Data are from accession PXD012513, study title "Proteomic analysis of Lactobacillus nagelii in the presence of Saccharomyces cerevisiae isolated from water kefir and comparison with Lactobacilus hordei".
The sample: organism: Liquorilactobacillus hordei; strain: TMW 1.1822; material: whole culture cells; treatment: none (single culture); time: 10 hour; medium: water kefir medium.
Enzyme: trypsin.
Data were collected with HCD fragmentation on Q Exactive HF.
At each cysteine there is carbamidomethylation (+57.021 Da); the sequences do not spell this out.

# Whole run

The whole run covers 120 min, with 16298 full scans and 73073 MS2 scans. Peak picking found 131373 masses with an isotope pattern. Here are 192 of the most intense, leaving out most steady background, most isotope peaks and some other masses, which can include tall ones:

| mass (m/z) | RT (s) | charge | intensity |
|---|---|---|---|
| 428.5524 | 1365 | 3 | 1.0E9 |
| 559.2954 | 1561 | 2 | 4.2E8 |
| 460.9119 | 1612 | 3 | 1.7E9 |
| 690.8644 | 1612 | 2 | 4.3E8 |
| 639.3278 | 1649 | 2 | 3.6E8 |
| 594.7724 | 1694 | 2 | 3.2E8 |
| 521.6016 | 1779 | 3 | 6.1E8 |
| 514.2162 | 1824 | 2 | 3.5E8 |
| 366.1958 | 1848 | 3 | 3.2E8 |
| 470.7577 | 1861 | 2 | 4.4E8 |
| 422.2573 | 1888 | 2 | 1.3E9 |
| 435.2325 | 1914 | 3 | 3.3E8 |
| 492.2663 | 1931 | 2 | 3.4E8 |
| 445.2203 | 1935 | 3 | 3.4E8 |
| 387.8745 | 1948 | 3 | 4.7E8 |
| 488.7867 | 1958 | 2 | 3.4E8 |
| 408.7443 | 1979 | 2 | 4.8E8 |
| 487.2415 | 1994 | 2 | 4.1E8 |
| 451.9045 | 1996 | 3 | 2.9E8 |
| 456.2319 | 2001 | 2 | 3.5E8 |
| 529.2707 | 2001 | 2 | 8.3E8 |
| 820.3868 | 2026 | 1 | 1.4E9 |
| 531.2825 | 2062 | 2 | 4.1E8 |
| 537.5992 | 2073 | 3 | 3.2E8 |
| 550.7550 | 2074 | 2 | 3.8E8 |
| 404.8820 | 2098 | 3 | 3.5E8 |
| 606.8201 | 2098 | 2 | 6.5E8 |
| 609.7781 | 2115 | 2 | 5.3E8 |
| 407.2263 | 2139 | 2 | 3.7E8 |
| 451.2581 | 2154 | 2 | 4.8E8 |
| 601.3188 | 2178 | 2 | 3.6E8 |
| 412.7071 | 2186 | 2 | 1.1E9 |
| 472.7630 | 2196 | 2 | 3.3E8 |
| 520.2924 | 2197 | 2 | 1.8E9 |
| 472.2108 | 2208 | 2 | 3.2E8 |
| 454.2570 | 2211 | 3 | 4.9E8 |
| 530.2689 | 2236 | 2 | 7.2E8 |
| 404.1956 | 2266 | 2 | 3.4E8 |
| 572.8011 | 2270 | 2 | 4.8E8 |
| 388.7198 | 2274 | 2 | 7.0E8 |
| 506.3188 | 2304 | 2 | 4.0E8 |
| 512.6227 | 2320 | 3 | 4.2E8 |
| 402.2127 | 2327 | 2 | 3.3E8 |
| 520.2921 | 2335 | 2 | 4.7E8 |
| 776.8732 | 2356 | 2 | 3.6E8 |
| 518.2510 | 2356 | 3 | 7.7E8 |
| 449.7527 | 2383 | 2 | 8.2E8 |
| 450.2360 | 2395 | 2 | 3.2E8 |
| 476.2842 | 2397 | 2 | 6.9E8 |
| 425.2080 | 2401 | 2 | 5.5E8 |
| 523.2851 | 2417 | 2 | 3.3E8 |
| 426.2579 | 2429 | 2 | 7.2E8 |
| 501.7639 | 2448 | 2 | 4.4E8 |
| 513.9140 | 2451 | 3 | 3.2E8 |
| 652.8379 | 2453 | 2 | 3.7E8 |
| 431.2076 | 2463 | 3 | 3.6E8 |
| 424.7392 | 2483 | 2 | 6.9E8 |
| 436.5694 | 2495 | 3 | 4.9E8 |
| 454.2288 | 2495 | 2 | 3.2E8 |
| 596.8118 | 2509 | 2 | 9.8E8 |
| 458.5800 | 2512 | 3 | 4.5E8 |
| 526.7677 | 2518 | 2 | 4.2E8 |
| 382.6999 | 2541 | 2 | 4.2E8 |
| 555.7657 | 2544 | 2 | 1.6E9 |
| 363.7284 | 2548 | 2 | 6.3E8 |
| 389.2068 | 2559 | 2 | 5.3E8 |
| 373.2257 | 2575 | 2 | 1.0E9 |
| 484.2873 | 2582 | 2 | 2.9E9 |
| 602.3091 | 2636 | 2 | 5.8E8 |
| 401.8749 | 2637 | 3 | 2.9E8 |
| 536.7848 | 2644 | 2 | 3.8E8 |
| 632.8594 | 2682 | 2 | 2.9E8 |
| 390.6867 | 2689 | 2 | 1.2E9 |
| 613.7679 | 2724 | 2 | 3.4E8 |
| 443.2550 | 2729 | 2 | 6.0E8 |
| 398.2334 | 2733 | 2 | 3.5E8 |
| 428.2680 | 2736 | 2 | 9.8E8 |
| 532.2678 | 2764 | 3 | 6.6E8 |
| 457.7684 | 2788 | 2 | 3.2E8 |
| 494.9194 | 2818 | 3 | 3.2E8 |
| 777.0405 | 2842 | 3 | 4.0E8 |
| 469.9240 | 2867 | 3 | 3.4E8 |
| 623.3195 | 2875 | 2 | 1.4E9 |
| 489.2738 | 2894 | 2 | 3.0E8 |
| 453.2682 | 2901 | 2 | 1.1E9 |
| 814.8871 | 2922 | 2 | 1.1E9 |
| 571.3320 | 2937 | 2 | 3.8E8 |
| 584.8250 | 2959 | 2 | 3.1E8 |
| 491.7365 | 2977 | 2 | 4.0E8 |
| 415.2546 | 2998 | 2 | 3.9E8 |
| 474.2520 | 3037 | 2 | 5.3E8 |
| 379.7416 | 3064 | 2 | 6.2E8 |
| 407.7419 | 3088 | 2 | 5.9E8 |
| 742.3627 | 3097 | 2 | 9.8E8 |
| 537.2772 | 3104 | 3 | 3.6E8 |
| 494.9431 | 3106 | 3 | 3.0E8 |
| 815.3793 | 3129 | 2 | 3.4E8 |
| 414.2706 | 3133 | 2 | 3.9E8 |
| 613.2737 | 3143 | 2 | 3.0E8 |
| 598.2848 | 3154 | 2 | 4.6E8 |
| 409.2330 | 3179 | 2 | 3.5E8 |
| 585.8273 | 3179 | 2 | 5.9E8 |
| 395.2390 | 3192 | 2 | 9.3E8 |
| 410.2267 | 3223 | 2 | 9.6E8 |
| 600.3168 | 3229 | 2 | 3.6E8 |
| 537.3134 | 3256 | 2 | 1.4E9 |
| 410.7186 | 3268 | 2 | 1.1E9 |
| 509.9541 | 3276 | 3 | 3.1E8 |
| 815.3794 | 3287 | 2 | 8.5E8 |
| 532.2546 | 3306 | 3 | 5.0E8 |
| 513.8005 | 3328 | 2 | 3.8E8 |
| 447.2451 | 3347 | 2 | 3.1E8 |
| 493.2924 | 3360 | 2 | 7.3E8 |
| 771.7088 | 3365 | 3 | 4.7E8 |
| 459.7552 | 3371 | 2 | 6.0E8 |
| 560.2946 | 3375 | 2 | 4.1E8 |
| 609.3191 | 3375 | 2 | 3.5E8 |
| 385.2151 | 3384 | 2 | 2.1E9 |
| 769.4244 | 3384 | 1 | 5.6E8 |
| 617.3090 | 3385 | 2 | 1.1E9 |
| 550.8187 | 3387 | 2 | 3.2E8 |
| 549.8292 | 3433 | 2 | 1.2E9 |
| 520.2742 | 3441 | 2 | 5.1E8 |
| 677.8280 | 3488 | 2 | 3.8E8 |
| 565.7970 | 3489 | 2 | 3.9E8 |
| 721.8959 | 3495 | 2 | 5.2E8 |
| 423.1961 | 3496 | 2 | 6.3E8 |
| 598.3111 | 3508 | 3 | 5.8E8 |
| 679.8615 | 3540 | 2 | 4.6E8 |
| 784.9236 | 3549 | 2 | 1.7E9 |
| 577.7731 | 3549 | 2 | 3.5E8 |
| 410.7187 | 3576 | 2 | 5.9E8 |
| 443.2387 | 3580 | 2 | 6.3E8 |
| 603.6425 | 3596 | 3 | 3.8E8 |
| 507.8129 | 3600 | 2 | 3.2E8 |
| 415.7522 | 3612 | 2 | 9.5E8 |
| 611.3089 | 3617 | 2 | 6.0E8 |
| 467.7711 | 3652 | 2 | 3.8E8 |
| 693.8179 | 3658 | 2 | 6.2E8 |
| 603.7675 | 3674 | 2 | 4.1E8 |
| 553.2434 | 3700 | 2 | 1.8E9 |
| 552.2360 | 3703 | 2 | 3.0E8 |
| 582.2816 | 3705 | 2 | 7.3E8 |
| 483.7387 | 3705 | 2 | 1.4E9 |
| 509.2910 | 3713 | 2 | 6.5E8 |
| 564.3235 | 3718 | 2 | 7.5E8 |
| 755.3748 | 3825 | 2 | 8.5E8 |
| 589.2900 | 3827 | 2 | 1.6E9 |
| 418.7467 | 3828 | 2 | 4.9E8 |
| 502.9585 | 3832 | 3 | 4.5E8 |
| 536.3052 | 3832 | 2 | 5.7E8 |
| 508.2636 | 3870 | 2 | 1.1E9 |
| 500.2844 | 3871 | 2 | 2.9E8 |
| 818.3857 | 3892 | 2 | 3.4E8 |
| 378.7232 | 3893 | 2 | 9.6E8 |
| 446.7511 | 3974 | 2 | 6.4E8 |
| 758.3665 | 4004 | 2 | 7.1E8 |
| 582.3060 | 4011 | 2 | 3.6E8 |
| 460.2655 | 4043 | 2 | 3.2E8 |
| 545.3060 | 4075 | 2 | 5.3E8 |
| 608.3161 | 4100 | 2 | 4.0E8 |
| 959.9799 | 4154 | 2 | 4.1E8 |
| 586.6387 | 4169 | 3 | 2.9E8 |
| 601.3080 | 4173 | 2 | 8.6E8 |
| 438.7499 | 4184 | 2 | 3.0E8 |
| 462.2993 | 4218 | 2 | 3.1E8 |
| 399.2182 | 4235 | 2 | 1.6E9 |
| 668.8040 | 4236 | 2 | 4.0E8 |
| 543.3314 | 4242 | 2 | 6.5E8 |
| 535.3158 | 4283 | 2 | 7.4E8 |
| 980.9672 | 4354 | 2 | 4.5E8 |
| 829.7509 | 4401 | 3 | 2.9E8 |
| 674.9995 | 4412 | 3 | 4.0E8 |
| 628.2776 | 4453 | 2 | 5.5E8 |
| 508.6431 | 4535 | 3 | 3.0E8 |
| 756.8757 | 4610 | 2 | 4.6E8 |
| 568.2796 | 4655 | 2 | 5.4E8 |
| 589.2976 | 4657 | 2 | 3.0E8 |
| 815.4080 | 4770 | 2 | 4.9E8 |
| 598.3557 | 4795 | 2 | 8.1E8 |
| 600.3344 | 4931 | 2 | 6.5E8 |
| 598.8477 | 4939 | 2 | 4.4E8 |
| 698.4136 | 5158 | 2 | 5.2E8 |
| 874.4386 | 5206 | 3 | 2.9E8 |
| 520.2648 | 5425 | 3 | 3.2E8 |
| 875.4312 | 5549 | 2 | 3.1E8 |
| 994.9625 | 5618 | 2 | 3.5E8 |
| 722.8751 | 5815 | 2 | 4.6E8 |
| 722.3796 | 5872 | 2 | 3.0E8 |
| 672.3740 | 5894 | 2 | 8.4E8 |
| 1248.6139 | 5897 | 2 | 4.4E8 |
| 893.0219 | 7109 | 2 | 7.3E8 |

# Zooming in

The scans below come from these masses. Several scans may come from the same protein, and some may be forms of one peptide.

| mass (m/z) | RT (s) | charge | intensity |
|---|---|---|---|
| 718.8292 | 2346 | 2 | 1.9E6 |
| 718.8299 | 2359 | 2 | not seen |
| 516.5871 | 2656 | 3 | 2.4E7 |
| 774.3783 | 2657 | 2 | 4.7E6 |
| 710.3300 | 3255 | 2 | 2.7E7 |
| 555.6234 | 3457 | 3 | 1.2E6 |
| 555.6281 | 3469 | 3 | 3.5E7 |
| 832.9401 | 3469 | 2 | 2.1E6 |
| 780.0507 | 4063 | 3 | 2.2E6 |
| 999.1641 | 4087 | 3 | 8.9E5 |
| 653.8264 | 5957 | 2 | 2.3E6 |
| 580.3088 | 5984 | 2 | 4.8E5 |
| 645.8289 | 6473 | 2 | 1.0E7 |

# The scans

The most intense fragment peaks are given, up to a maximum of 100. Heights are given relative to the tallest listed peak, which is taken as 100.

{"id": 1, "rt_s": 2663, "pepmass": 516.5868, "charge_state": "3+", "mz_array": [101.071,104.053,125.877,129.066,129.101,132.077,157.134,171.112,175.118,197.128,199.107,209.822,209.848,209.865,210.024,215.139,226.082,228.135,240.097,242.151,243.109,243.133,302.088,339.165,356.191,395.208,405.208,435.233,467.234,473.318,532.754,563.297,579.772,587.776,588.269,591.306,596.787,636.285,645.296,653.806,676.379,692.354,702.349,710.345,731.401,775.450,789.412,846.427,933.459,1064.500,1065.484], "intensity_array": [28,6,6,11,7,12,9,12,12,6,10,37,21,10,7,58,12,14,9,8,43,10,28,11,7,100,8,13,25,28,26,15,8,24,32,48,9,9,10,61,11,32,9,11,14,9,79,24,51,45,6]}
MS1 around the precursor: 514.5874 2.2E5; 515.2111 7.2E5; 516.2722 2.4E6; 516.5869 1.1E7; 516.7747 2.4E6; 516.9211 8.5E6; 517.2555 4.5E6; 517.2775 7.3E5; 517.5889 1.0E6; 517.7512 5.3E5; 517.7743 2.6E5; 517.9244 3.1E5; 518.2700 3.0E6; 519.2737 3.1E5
Proposed sequence: GAINQMSDEEGLRK [confident, 99%]
Protein: Tyrosine--tRNA ligase (tyrS, A0A3S6QMR2, Liquorilactobacillus hordei)
Fragment annotation: 653.806 [y11++], 933.459 [y8+], 1064.500 [y9+], 588.269 [y10-NH3++], 101.071 [a2+], 473.318 [y4+], 532.754 [y9++], 467.234 [y8++], 587.776 [y10-H2O++], 846.427 [y7+], 731.401 [y6+], 710.345 [y12++], 129.066 [b2+], 339.165 [b4-NH3+], 645.296 [y11-NH3++], 596.787 [y10++], 242.151 [b3+], 356.191 [b4+], 129.101 [y1-H2O+], 104.053 [M immonium]
Probable second peptide in the scan: ELPTSVTER [z=2] - 175.118 [y1+], 243.133 [b2+], 405.208 [y3+], 591.306 [y5+], 692.354 [y6+], 789.412 [y7+]

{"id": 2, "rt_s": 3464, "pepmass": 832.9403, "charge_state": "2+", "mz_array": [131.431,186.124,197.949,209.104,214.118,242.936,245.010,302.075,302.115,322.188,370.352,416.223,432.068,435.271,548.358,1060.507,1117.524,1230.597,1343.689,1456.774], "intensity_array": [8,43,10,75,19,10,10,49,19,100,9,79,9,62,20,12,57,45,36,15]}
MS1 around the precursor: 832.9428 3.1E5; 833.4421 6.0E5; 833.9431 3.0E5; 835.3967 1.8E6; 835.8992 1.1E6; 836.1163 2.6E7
Proposed sequence: AHIIIGGGTGSIGDPSGR [probable, 90%]
Protein: Tyrosine--tRNA ligase (tyrS, A0A3S6QMR2, Liquorilactobacillus hordei)
Fragment annotation: 322.188 [b3+], 416.223 [y4+], 209.104 [b2+], 435.271 [b4+], 1117.524 [y13+], 1230.597 [y14+], 1343.689 [y15+], 548.358 [b5+], 1456.774 [y16+], 1060.507 [y12+]

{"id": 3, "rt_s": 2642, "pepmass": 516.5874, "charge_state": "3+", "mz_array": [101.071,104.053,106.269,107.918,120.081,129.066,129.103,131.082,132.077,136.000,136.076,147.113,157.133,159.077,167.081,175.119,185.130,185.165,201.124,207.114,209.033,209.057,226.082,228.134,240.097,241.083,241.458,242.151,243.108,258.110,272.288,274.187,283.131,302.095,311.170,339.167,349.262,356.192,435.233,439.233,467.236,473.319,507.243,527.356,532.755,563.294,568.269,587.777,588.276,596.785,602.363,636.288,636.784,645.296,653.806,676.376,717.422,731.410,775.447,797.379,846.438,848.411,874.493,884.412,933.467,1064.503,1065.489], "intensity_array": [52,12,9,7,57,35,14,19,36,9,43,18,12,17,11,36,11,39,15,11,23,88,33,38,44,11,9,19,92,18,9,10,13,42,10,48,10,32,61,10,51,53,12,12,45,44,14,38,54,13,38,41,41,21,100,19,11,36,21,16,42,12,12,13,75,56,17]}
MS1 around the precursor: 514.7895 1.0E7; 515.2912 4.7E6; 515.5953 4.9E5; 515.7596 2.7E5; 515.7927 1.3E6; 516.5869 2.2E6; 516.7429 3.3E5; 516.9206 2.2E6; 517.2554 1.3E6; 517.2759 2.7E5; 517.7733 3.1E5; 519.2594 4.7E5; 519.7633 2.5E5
Same precursor as scan 1 and at about the same time. The peaks in common include that scan's y6+, y7+, y8+, y8++, y9+, y9++, y10++ and y11++.
Proposed sequence: GAINQMSDEEGLRK [confident, 99%]
Protein: Tyrosine--tRNA ligase (tyrS, A0A3S6QMR2, Liquorilactobacillus hordei)
Fragment annotation: 653.806 [y11++], 243.108 [internal-NQ], 933.467 [y8+], 1064.503 [y9+], 588.276 [y10-NH3++], 473.319 [y4+], 101.071 [a2+], 467.236 [y8++], 339.167 [b4-NH3+], 532.755 [y9++], 846.438 [y7+], 602.363 [y5+], 587.777 [y10-H2O++], 228.134 [internal-IN], 731.410 [y6+], 129.066 [b2+], 356.192 [b4+], 645.296 [y11-NH3++], 242.151 [b3+], 147.113 [y1+], 129.103 [y1-H2O+], 596.785 [y10++], 104.053 [M immonium], 157.133 [internal-AI-CO], 185.130 [internal-AI]

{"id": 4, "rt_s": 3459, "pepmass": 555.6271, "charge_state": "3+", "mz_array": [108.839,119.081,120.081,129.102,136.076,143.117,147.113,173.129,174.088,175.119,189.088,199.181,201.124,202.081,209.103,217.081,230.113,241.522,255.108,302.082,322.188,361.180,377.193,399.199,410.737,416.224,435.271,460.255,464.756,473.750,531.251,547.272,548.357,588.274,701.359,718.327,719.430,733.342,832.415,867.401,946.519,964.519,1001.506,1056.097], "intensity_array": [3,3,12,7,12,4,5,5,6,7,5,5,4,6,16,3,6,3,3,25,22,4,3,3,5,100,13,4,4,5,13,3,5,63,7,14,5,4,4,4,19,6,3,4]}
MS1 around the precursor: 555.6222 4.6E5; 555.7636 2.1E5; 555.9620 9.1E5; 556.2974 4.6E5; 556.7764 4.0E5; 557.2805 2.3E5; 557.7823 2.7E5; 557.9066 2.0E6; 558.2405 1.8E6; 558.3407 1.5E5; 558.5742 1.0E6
The same neutral mass as scan 2, at another charge and at about the same time. The peaks in common include that scan's b2+, b3+, b4+, b5+ and y4+.
Proposed sequence: AHIIIGGGTGSIGDPSGR [confident, 99%]
Protein: Tyrosine--tRNA ligase (tyrS, A0A3S6QMR2, Liquorilactobacillus hordei)
Fragment annotation: 416.224 [y4+], 588.274 [y6+], 322.188 [b3+], 209.103 [b2+], 531.251 [y5+], 435.271 [b4+], 701.359 [y7+], 175.119 [y1+], 964.519 [b11+], 410.737 [b9++], 548.357 [b5+], 173.129 [internal-SI-CO], 201.124 [internal-SI], 399.199 [y4-NH3+]

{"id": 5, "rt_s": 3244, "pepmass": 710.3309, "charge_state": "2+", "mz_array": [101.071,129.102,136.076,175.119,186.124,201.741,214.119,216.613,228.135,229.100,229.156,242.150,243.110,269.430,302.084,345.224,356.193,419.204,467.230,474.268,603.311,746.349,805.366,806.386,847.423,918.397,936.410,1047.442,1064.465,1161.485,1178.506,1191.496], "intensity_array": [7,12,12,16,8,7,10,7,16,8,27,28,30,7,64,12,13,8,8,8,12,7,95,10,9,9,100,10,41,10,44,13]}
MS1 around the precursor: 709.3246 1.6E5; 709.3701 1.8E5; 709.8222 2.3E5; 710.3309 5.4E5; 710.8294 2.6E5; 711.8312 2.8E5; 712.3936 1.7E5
Compared with scan 1, this peptide measures about 128.09 Da lighter. The peaks in common include that scan's b3+ and b4+. Moved by the same mass: scan 1's y4+ to 345.224 (y3+ here), y6+ to 603.311 (y5+ here), y8+ to 805.366 (y7+ here), y9+ to 936.410 (y8+ here).
Proposed sequence: GAINQMSDEEGLR [confident, 99%]
Protein: Tyrosine--tRNA ligase (tyrS, A0A3S6QMR2, Liquorilactobacillus hordei)
Fragment annotation: 936.410 [y8+], 805.366 [y7+], 1178.506 [y10+], 1064.465 [y9+], 243.110 [internal-NQ], 242.150 [b3+], 228.135 [internal-IN], 175.119 [y1+], 356.193 [b4+], 345.224 [y3+], 603.311 [y5+], 1161.485 [y10-NH3+], 1047.442 [y9-NH3+], 918.397 [y8-H2O+], 467.230 [b5-NH3+], 474.268 [y4+], 101.071 [a2+]

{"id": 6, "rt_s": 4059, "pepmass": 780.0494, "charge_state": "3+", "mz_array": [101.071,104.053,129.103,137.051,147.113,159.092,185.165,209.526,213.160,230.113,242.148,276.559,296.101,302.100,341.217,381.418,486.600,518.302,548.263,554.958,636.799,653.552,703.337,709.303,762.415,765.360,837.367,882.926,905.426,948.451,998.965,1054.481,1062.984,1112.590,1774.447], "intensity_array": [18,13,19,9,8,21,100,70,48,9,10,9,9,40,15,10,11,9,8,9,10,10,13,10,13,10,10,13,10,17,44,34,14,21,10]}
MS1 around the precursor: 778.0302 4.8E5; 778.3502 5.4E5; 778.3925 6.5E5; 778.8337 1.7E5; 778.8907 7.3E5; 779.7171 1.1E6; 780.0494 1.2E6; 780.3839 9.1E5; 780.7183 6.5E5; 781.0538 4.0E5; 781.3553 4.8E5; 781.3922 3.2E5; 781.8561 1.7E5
Proposed sequence: VLQTMEQVHHNEEALTAQMK via the M+1 peak [probable, 90%]
Protein: Tyrosine--tRNA ligase (tyrS, A0A3S6QMR2, Liquorilactobacillus hordei)
Fragment annotation: 185.165 [a2+], 213.160 [b2+], 998.965 [y17++], 1054.481 [y18-NH3++], 129.103 [y1-H2O+], 101.071 [Q immonium], 948.451 [y16++], 341.217 [b3+], 1062.984 [y18++], 882.926 [y15++], 762.415 [y7+], 104.053 [M immonium], 242.148 [internal-LQ], 230.113 [internal-QT], 147.113 [y1+]

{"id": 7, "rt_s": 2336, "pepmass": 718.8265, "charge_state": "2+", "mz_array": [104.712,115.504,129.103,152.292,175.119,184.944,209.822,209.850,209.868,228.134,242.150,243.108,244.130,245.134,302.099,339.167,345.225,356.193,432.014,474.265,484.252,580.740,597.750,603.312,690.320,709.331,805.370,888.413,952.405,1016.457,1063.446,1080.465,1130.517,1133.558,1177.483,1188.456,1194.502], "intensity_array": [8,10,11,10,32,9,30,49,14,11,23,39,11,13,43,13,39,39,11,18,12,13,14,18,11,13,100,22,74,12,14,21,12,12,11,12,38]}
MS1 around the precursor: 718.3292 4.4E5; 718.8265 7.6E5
Proposed sequence: GAINQM[+15.9949]SDEEGLR via the M+1 peak [confident, 99%]
Protein: Tyrosine--tRNA ligase (tyrS, A0A3S6QMR2, Liquorilactobacillus hordei)
Fragment annotation: 805.370 [y7+], 952.405 [y8+], 243.108 [internal-NQ], 345.225 [y3+], 356.193 [b4+], 1194.502 [y10+], 175.119 [y1+], 242.150 [b3+], 1080.465 [y9+], 474.265 [y4+], 603.312 [y5+], 597.750 [y10++], 1063.446 [y9-NH3+], 709.331 [precursor-H2O++], 339.167 [b4-NH3+], 484.252 [b5+], 228.134 [internal-IN], 1177.483 [y10-NH3+]

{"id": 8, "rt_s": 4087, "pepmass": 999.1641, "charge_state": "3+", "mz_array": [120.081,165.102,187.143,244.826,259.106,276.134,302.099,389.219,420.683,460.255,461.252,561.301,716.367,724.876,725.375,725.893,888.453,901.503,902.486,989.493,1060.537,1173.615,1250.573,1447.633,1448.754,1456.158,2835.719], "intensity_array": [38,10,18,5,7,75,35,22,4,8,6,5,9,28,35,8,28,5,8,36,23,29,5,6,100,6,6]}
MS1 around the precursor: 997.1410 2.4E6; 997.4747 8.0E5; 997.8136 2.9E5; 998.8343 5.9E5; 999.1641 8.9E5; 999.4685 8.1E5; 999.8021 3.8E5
Proposed sequence: FQM[+15.9949]AGHRAHIIIGGGTGSIGDPSGRNSER via the M+1 peak [unlikely, 35%]; else another sequence or form [likely, 65%]
Protein: Tyrosine--tRNA ligase (tyrS, A0A3S6QMR2, Liquorilactobacillus hordei), if the peptide is right
Fragment annotation: 1448.754 [b13+], 276.134 [b2+], 120.081 [F immonium], 989.493 [b20++], 725.375 [b13++ isotope], 724.876 [b13++], 716.367 [b13-NH3++], 259.106 [b2-NH3+]

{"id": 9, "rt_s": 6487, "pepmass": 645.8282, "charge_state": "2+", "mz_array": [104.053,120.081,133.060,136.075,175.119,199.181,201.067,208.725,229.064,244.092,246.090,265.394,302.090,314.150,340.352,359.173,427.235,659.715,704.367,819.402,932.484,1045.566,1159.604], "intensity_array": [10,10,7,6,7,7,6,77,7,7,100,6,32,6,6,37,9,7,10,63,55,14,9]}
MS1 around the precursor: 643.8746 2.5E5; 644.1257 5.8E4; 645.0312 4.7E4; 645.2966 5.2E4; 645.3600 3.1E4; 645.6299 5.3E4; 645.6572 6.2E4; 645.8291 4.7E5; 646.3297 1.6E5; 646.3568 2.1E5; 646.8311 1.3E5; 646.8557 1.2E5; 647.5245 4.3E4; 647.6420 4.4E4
Proposed sequence: MNIIDELTWR [confident, 99%]
Protein: Tyrosine--tRNA ligase (tyrS, A0A3S6QMR2, Liquorilactobacillus hordei)
Fragment annotation: 246.090 [b2+], 819.402 [y6+], 932.484 [y7+], 359.173 [b3+], 1045.566 [y8+], 704.367 [y5+], 104.053 [M immonium], 1159.604 [y9+], 175.119 [y1+], 229.064 [b2-NH3+]

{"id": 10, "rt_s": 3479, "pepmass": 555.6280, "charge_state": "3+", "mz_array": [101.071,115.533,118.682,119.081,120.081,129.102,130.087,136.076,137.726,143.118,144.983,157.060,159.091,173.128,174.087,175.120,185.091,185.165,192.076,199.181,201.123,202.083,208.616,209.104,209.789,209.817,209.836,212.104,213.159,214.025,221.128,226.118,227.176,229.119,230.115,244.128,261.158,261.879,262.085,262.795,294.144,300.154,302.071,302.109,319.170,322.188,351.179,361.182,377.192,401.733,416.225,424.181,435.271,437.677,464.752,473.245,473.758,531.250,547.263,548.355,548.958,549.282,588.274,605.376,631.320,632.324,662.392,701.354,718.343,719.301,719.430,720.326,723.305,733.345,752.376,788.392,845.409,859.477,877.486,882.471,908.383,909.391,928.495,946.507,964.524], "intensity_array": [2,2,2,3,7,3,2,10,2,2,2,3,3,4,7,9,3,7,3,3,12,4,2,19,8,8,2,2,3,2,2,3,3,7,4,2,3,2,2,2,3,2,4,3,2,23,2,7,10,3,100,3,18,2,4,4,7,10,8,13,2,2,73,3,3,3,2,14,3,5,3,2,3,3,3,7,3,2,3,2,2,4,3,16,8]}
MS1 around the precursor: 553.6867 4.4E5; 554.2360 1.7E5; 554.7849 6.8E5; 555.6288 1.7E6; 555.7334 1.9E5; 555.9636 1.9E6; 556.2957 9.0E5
Same precursor as scan 4 and at about the same time. Shared peaks include that scan's b4+, b5+, b11+, y1+, y4+, y5+, y6+ and y7+.
Proposed sequence: AHIIIGGGTGSIGDPSGR [confident, 99%]
Protein: Tyrosine--tRNA ligase (tyrS, A0A3S6QMR2, Liquorilactobacillus hordei)
Fragment annotation: 416.225 [y4+], 588.274 [y6+], 322.188 [b3+], 209.104 [b2+], 435.271 [b4+], 946.507 [b11-H2O+], 701.354 [y7+], 548.355 [b5+], 201.123 [internal-SI], 531.250 [y5+], 175.120 [y1+], 964.524 [b11+], 473.758 [b11-H2O++], 788.392 [y8+], 173.128 [internal-SI-CO], 199.181 [internal-II-CO], 401.733 [b9-H2O++], 719.430 [b8+], 845.409 [y9+], 605.376 [b6+], 227.176 [internal-II], 185.091 [internal-PS], 877.486 [b10+], 208.616 [y4++], 859.477 [b10-H2O+], 319.170 [y3+], 662.392 [b7+], 351.179 [y7++]

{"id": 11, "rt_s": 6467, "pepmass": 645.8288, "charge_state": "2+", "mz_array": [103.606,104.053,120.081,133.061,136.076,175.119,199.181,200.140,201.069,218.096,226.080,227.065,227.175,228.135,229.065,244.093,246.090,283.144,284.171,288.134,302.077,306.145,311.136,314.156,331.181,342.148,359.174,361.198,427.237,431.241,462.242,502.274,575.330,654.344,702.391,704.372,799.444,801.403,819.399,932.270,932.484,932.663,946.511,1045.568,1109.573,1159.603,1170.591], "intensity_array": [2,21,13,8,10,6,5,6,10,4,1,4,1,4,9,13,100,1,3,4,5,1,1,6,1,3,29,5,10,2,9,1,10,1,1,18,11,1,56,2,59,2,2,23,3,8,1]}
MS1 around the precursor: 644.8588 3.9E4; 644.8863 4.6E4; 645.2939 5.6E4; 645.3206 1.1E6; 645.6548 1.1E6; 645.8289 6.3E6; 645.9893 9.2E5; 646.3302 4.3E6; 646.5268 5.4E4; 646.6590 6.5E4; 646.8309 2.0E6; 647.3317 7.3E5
The same precursor as scan 9 and at about the same time. Shared peaks include scan 9's b2+, b3+, y1+, y5+, y6+, y7+, y8+ and y9+.
Proposed sequence: MNIIDELTWR [confident, 99%]
Protein: Tyrosine--tRNA ligase (tyrS, A0A3S6QMR2, Liquorilactobacillus hordei)
Fragment annotation: 246.090 [b2+], 932.484 [y7+], 819.399 [y6+], 359.174 [b3+], 1045.568 [y8+], 104.053 [M immonium], 704.372 [y5+], 575.330 [y4+], 462.242 [y3+], 229.065 [b2-NH3+], 1159.603 [y9+], 200.140 [internal-NI-CO], 175.119 [y1+], 361.198 [y2+], 199.181 [internal-II-CO], 228.135 [internal-NI], 288.134 [internal-TW], 218.096 [a2+], 342.148 [b3-NH3+], 227.175 [internal-II], 331.181 [a3+]

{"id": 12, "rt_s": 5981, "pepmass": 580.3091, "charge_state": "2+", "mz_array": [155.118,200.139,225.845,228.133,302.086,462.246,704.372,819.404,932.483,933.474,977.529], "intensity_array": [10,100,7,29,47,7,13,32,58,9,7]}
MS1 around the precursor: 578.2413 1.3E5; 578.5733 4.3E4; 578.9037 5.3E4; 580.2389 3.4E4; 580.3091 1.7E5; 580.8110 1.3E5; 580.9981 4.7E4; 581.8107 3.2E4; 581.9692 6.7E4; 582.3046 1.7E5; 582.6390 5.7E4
Compared with scan 9, the neutral mass is about 131.04 Da lighter. The peaks in common include that scan's y5+, y6+ and y7+. Shifted by that mass: scan 9's b3+ to 228.133 (b2+ here).
Proposed sequence: NIIDELTWR [confident, 99%]
Protein: Tyrosine--tRNA ligase (tyrS, A0A3S6QMR2, Liquorilactobacillus hordei)
Fragment annotation: 200.139 [a2+], 932.483 [y7+], 819.404 [y6+], 228.133 [b2+], 704.372 [y5+], 462.246 [y3+]

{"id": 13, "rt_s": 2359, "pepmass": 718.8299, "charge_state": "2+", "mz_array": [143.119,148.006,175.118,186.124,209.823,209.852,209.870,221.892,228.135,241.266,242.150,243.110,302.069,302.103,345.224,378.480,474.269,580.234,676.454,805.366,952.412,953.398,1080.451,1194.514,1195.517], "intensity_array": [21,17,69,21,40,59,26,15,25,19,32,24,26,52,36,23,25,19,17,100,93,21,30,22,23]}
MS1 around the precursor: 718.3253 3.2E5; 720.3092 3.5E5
Proposed sequence: GAINQM[+15.9949]SDEEGLR via the M+1 peak [confident, 99%]
Protein: Tyrosine--tRNA ligase (tyrS, A0A3S6QMR2, Liquorilactobacillus hordei)
Fragment annotation: 805.366 [y7+], 952.412 [y8+], 175.118 [y1+], 345.224 [y3+], 242.150 [b3+], 1080.451 [y9+], 474.269 [y4+], 228.135 [internal-IN], 243.110 [internal-NQ], 1195.517 [y10+ isotope], 1194.514 [y10+]

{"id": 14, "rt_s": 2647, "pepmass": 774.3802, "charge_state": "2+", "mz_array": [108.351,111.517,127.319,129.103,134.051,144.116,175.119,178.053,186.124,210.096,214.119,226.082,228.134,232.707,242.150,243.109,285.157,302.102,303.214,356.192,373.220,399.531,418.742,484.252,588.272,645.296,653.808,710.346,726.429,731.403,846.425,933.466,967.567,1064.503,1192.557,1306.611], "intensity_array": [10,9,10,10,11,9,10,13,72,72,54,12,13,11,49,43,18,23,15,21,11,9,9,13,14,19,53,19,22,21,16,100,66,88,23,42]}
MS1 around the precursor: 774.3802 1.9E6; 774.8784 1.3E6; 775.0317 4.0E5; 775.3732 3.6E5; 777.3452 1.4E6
The same neutral mass as scan 3, at another charge and at about the same time. Recurring here: scan 3's b3+, b4+, y6+, y7+, y8+, y9+ and y11++.
Proposed sequence: GAINQMSDEEGLRK [confident, 99%]
Protein: Tyrosine--tRNA ligase (tyrS, A0A3S6QMR2, Liquorilactobacillus hordei)
Fragment annotation: 933.466 [y8+], 1064.503 [y9+], 653.808 [y11++], 242.150 [b3+], 243.109 [internal-NQ], 1306.611 [y11+], 1192.557 [y10+], 356.192 [b4+], 731.403 [y6+], 645.296 [y11-NH3++], 710.346 [y12++], 846.425 [y7+], 303.214 [y2+], 588.272 [y10-NH3++], 228.134 [internal-IN], 484.252 [b5+], 129.103 [y1-H2O+]

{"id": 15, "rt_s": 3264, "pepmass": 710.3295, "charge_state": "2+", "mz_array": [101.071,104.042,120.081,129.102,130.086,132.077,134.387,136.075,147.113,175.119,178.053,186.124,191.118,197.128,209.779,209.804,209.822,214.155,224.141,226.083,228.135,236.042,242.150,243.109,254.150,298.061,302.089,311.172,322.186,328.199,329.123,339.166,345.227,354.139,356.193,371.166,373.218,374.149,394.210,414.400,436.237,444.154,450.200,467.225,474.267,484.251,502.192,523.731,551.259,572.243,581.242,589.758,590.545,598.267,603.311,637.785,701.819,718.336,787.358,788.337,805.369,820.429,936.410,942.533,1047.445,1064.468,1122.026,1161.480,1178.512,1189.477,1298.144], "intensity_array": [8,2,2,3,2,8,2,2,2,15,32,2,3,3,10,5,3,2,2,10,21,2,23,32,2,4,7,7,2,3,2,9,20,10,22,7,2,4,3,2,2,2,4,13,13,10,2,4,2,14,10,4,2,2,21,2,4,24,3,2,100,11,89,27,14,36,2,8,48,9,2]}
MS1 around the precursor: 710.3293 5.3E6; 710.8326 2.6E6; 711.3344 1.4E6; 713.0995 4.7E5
Same precursor as scan 5 and at about the same time. Shared peaks include scan 5's y1+, y3+, y4+, y5+, y7+, y8+, y9+ and y10+.
Proposed sequence: GAINQMSDEEGLR [confident, 99%]
Protein: Tyrosine--tRNA ligase (tyrS, A0A3S6QMR2, Liquorilactobacillus hordei)
Fragment annotation: 805.369 [y7+], 936.410 [y8+], 1178.512 [y10+], 1064.468 [y9+], 243.109 [internal-NQ], 718.336 [y6+], 242.150 [b3+], 356.193 [b4+], 603.311 [y5+], 228.135 [internal-IN], 345.227 [y3+], 175.119 [y1+], 1047.445 [y9-NH3+], 474.267 [y4+], 467.225 [b5-NH3+], 581.242 [y10-NH3++], 484.251 [b5+], 339.166 [b4-NH3+], 1161.480 [y10-NH3+], 101.071 [a2+], 589.758 [y10++], 701.819 [precursor-NH3++], 523.731 [y9-H2O++], 374.149 [internal-NQM], 787.358 [y7-H2O+], 328.199 [y3-NH3+], 598.267 [b6-NH3+], 637.785 [y11-NH3++], 214.155 [a3+], 224.141 [b3-H2O+], 788.337 [y7-NH3+]

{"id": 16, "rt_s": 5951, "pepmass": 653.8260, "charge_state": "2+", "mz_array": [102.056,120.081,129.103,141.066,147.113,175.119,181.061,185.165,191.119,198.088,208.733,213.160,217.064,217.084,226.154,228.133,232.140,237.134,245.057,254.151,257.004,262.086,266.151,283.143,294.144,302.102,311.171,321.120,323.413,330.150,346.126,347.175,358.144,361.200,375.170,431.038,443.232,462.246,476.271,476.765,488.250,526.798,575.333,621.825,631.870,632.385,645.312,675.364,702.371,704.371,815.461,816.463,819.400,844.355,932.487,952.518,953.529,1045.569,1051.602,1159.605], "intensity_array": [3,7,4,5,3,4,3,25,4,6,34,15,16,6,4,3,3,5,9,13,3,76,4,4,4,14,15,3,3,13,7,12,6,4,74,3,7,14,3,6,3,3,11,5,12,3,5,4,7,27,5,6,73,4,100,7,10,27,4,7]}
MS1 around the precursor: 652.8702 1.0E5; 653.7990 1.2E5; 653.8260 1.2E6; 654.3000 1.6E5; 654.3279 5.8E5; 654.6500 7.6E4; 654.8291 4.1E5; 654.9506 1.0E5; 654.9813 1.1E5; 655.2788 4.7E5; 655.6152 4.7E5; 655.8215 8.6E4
Compared with scan 11, the neutral mass is about 15.99 Da heavier. Shared peaks include that scan's y2+, y3+, y4+, y5+, y6+, y7+, y8+ and y9+. Moved by the same mass: scan 11's b2+ to 262.086, b3+ to 375.170.
Proposed sequence: M[+15.9949]NIIDELTWR [confident, 99%]
Protein: Tyrosine--tRNA ligase (tyrS, A0A3S6QMR2, Liquorilactobacillus hordei)
Fragment annotation: 932.487 [y7+], 262.086 [b2+], 375.170 [b3+], 819.400 [y6+], 1045.569 [y8+], 704.371 [y5+], 311.171 [b3-CH4SO+], 462.246 [y3+], 347.175 [a3+], 575.333 [y4+], 245.057 [b2-NH3+], 1159.605 [y9+], 198.088 [b2-CH4SO+], 358.144 [b3-NH3+], 645.312 [precursor-NH3++], 621.825 [precursor-CH4SO++], 361.200 [y2+], 175.119 [y1+], 488.250 [b4+], 102.056 [E immonium], 228.133 [internal-NI]

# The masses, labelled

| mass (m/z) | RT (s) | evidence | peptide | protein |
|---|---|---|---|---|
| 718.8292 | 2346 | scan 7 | GAINQM[+15.9949]SDEEGLR via the M+1 peak | tyrS |
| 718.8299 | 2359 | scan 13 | GAINQM[+15.9949]SDEEGLR via the M+1 peak | tyrS |
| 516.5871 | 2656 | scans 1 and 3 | GAINQMSDEEGLRK | tyrS |
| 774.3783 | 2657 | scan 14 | GAINQMSDEEGLRK | tyrS |
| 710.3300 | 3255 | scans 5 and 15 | GAINQMSDEEGLR | tyrS |
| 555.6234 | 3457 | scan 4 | AHIIIGGGTGSIGDPSGR | tyrS |
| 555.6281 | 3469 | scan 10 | AHIIIGGGTGSIGDPSGR | tyrS |
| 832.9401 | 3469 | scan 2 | AHIIIGGGTGSIGDPSGR | tyrS |
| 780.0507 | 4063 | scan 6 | VLQTMEQVHHNEEALTAQMK via the M+1 peak | tyrS |
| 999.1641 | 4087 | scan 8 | FQM[+15.9949]AGHRAHIIIGGGTGSIGDPSGRNSER via the M+1 peak (only a guess) | tyrS, if the peptide is right |
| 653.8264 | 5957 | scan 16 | M[+15.9949]NIIDELTWR | tyrS |
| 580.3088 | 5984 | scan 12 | NIIDELTWR | tyrS |
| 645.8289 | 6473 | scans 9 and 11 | MNIIDELTWR | tyrS |

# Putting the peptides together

- Scans 1, 2, 3, 4, 5, 6, 7, 9, 10, 11, 12, 13, 14, 15 and 16: 6 peptides of Tyrosine--tRNA ligase (tyrS, A0A3S6QMR2, Liquorilactobacillus hordei). These scans cover residues 1-24, 65-82 and 87-106 of its 416 residues. Scan 8 may belong here too.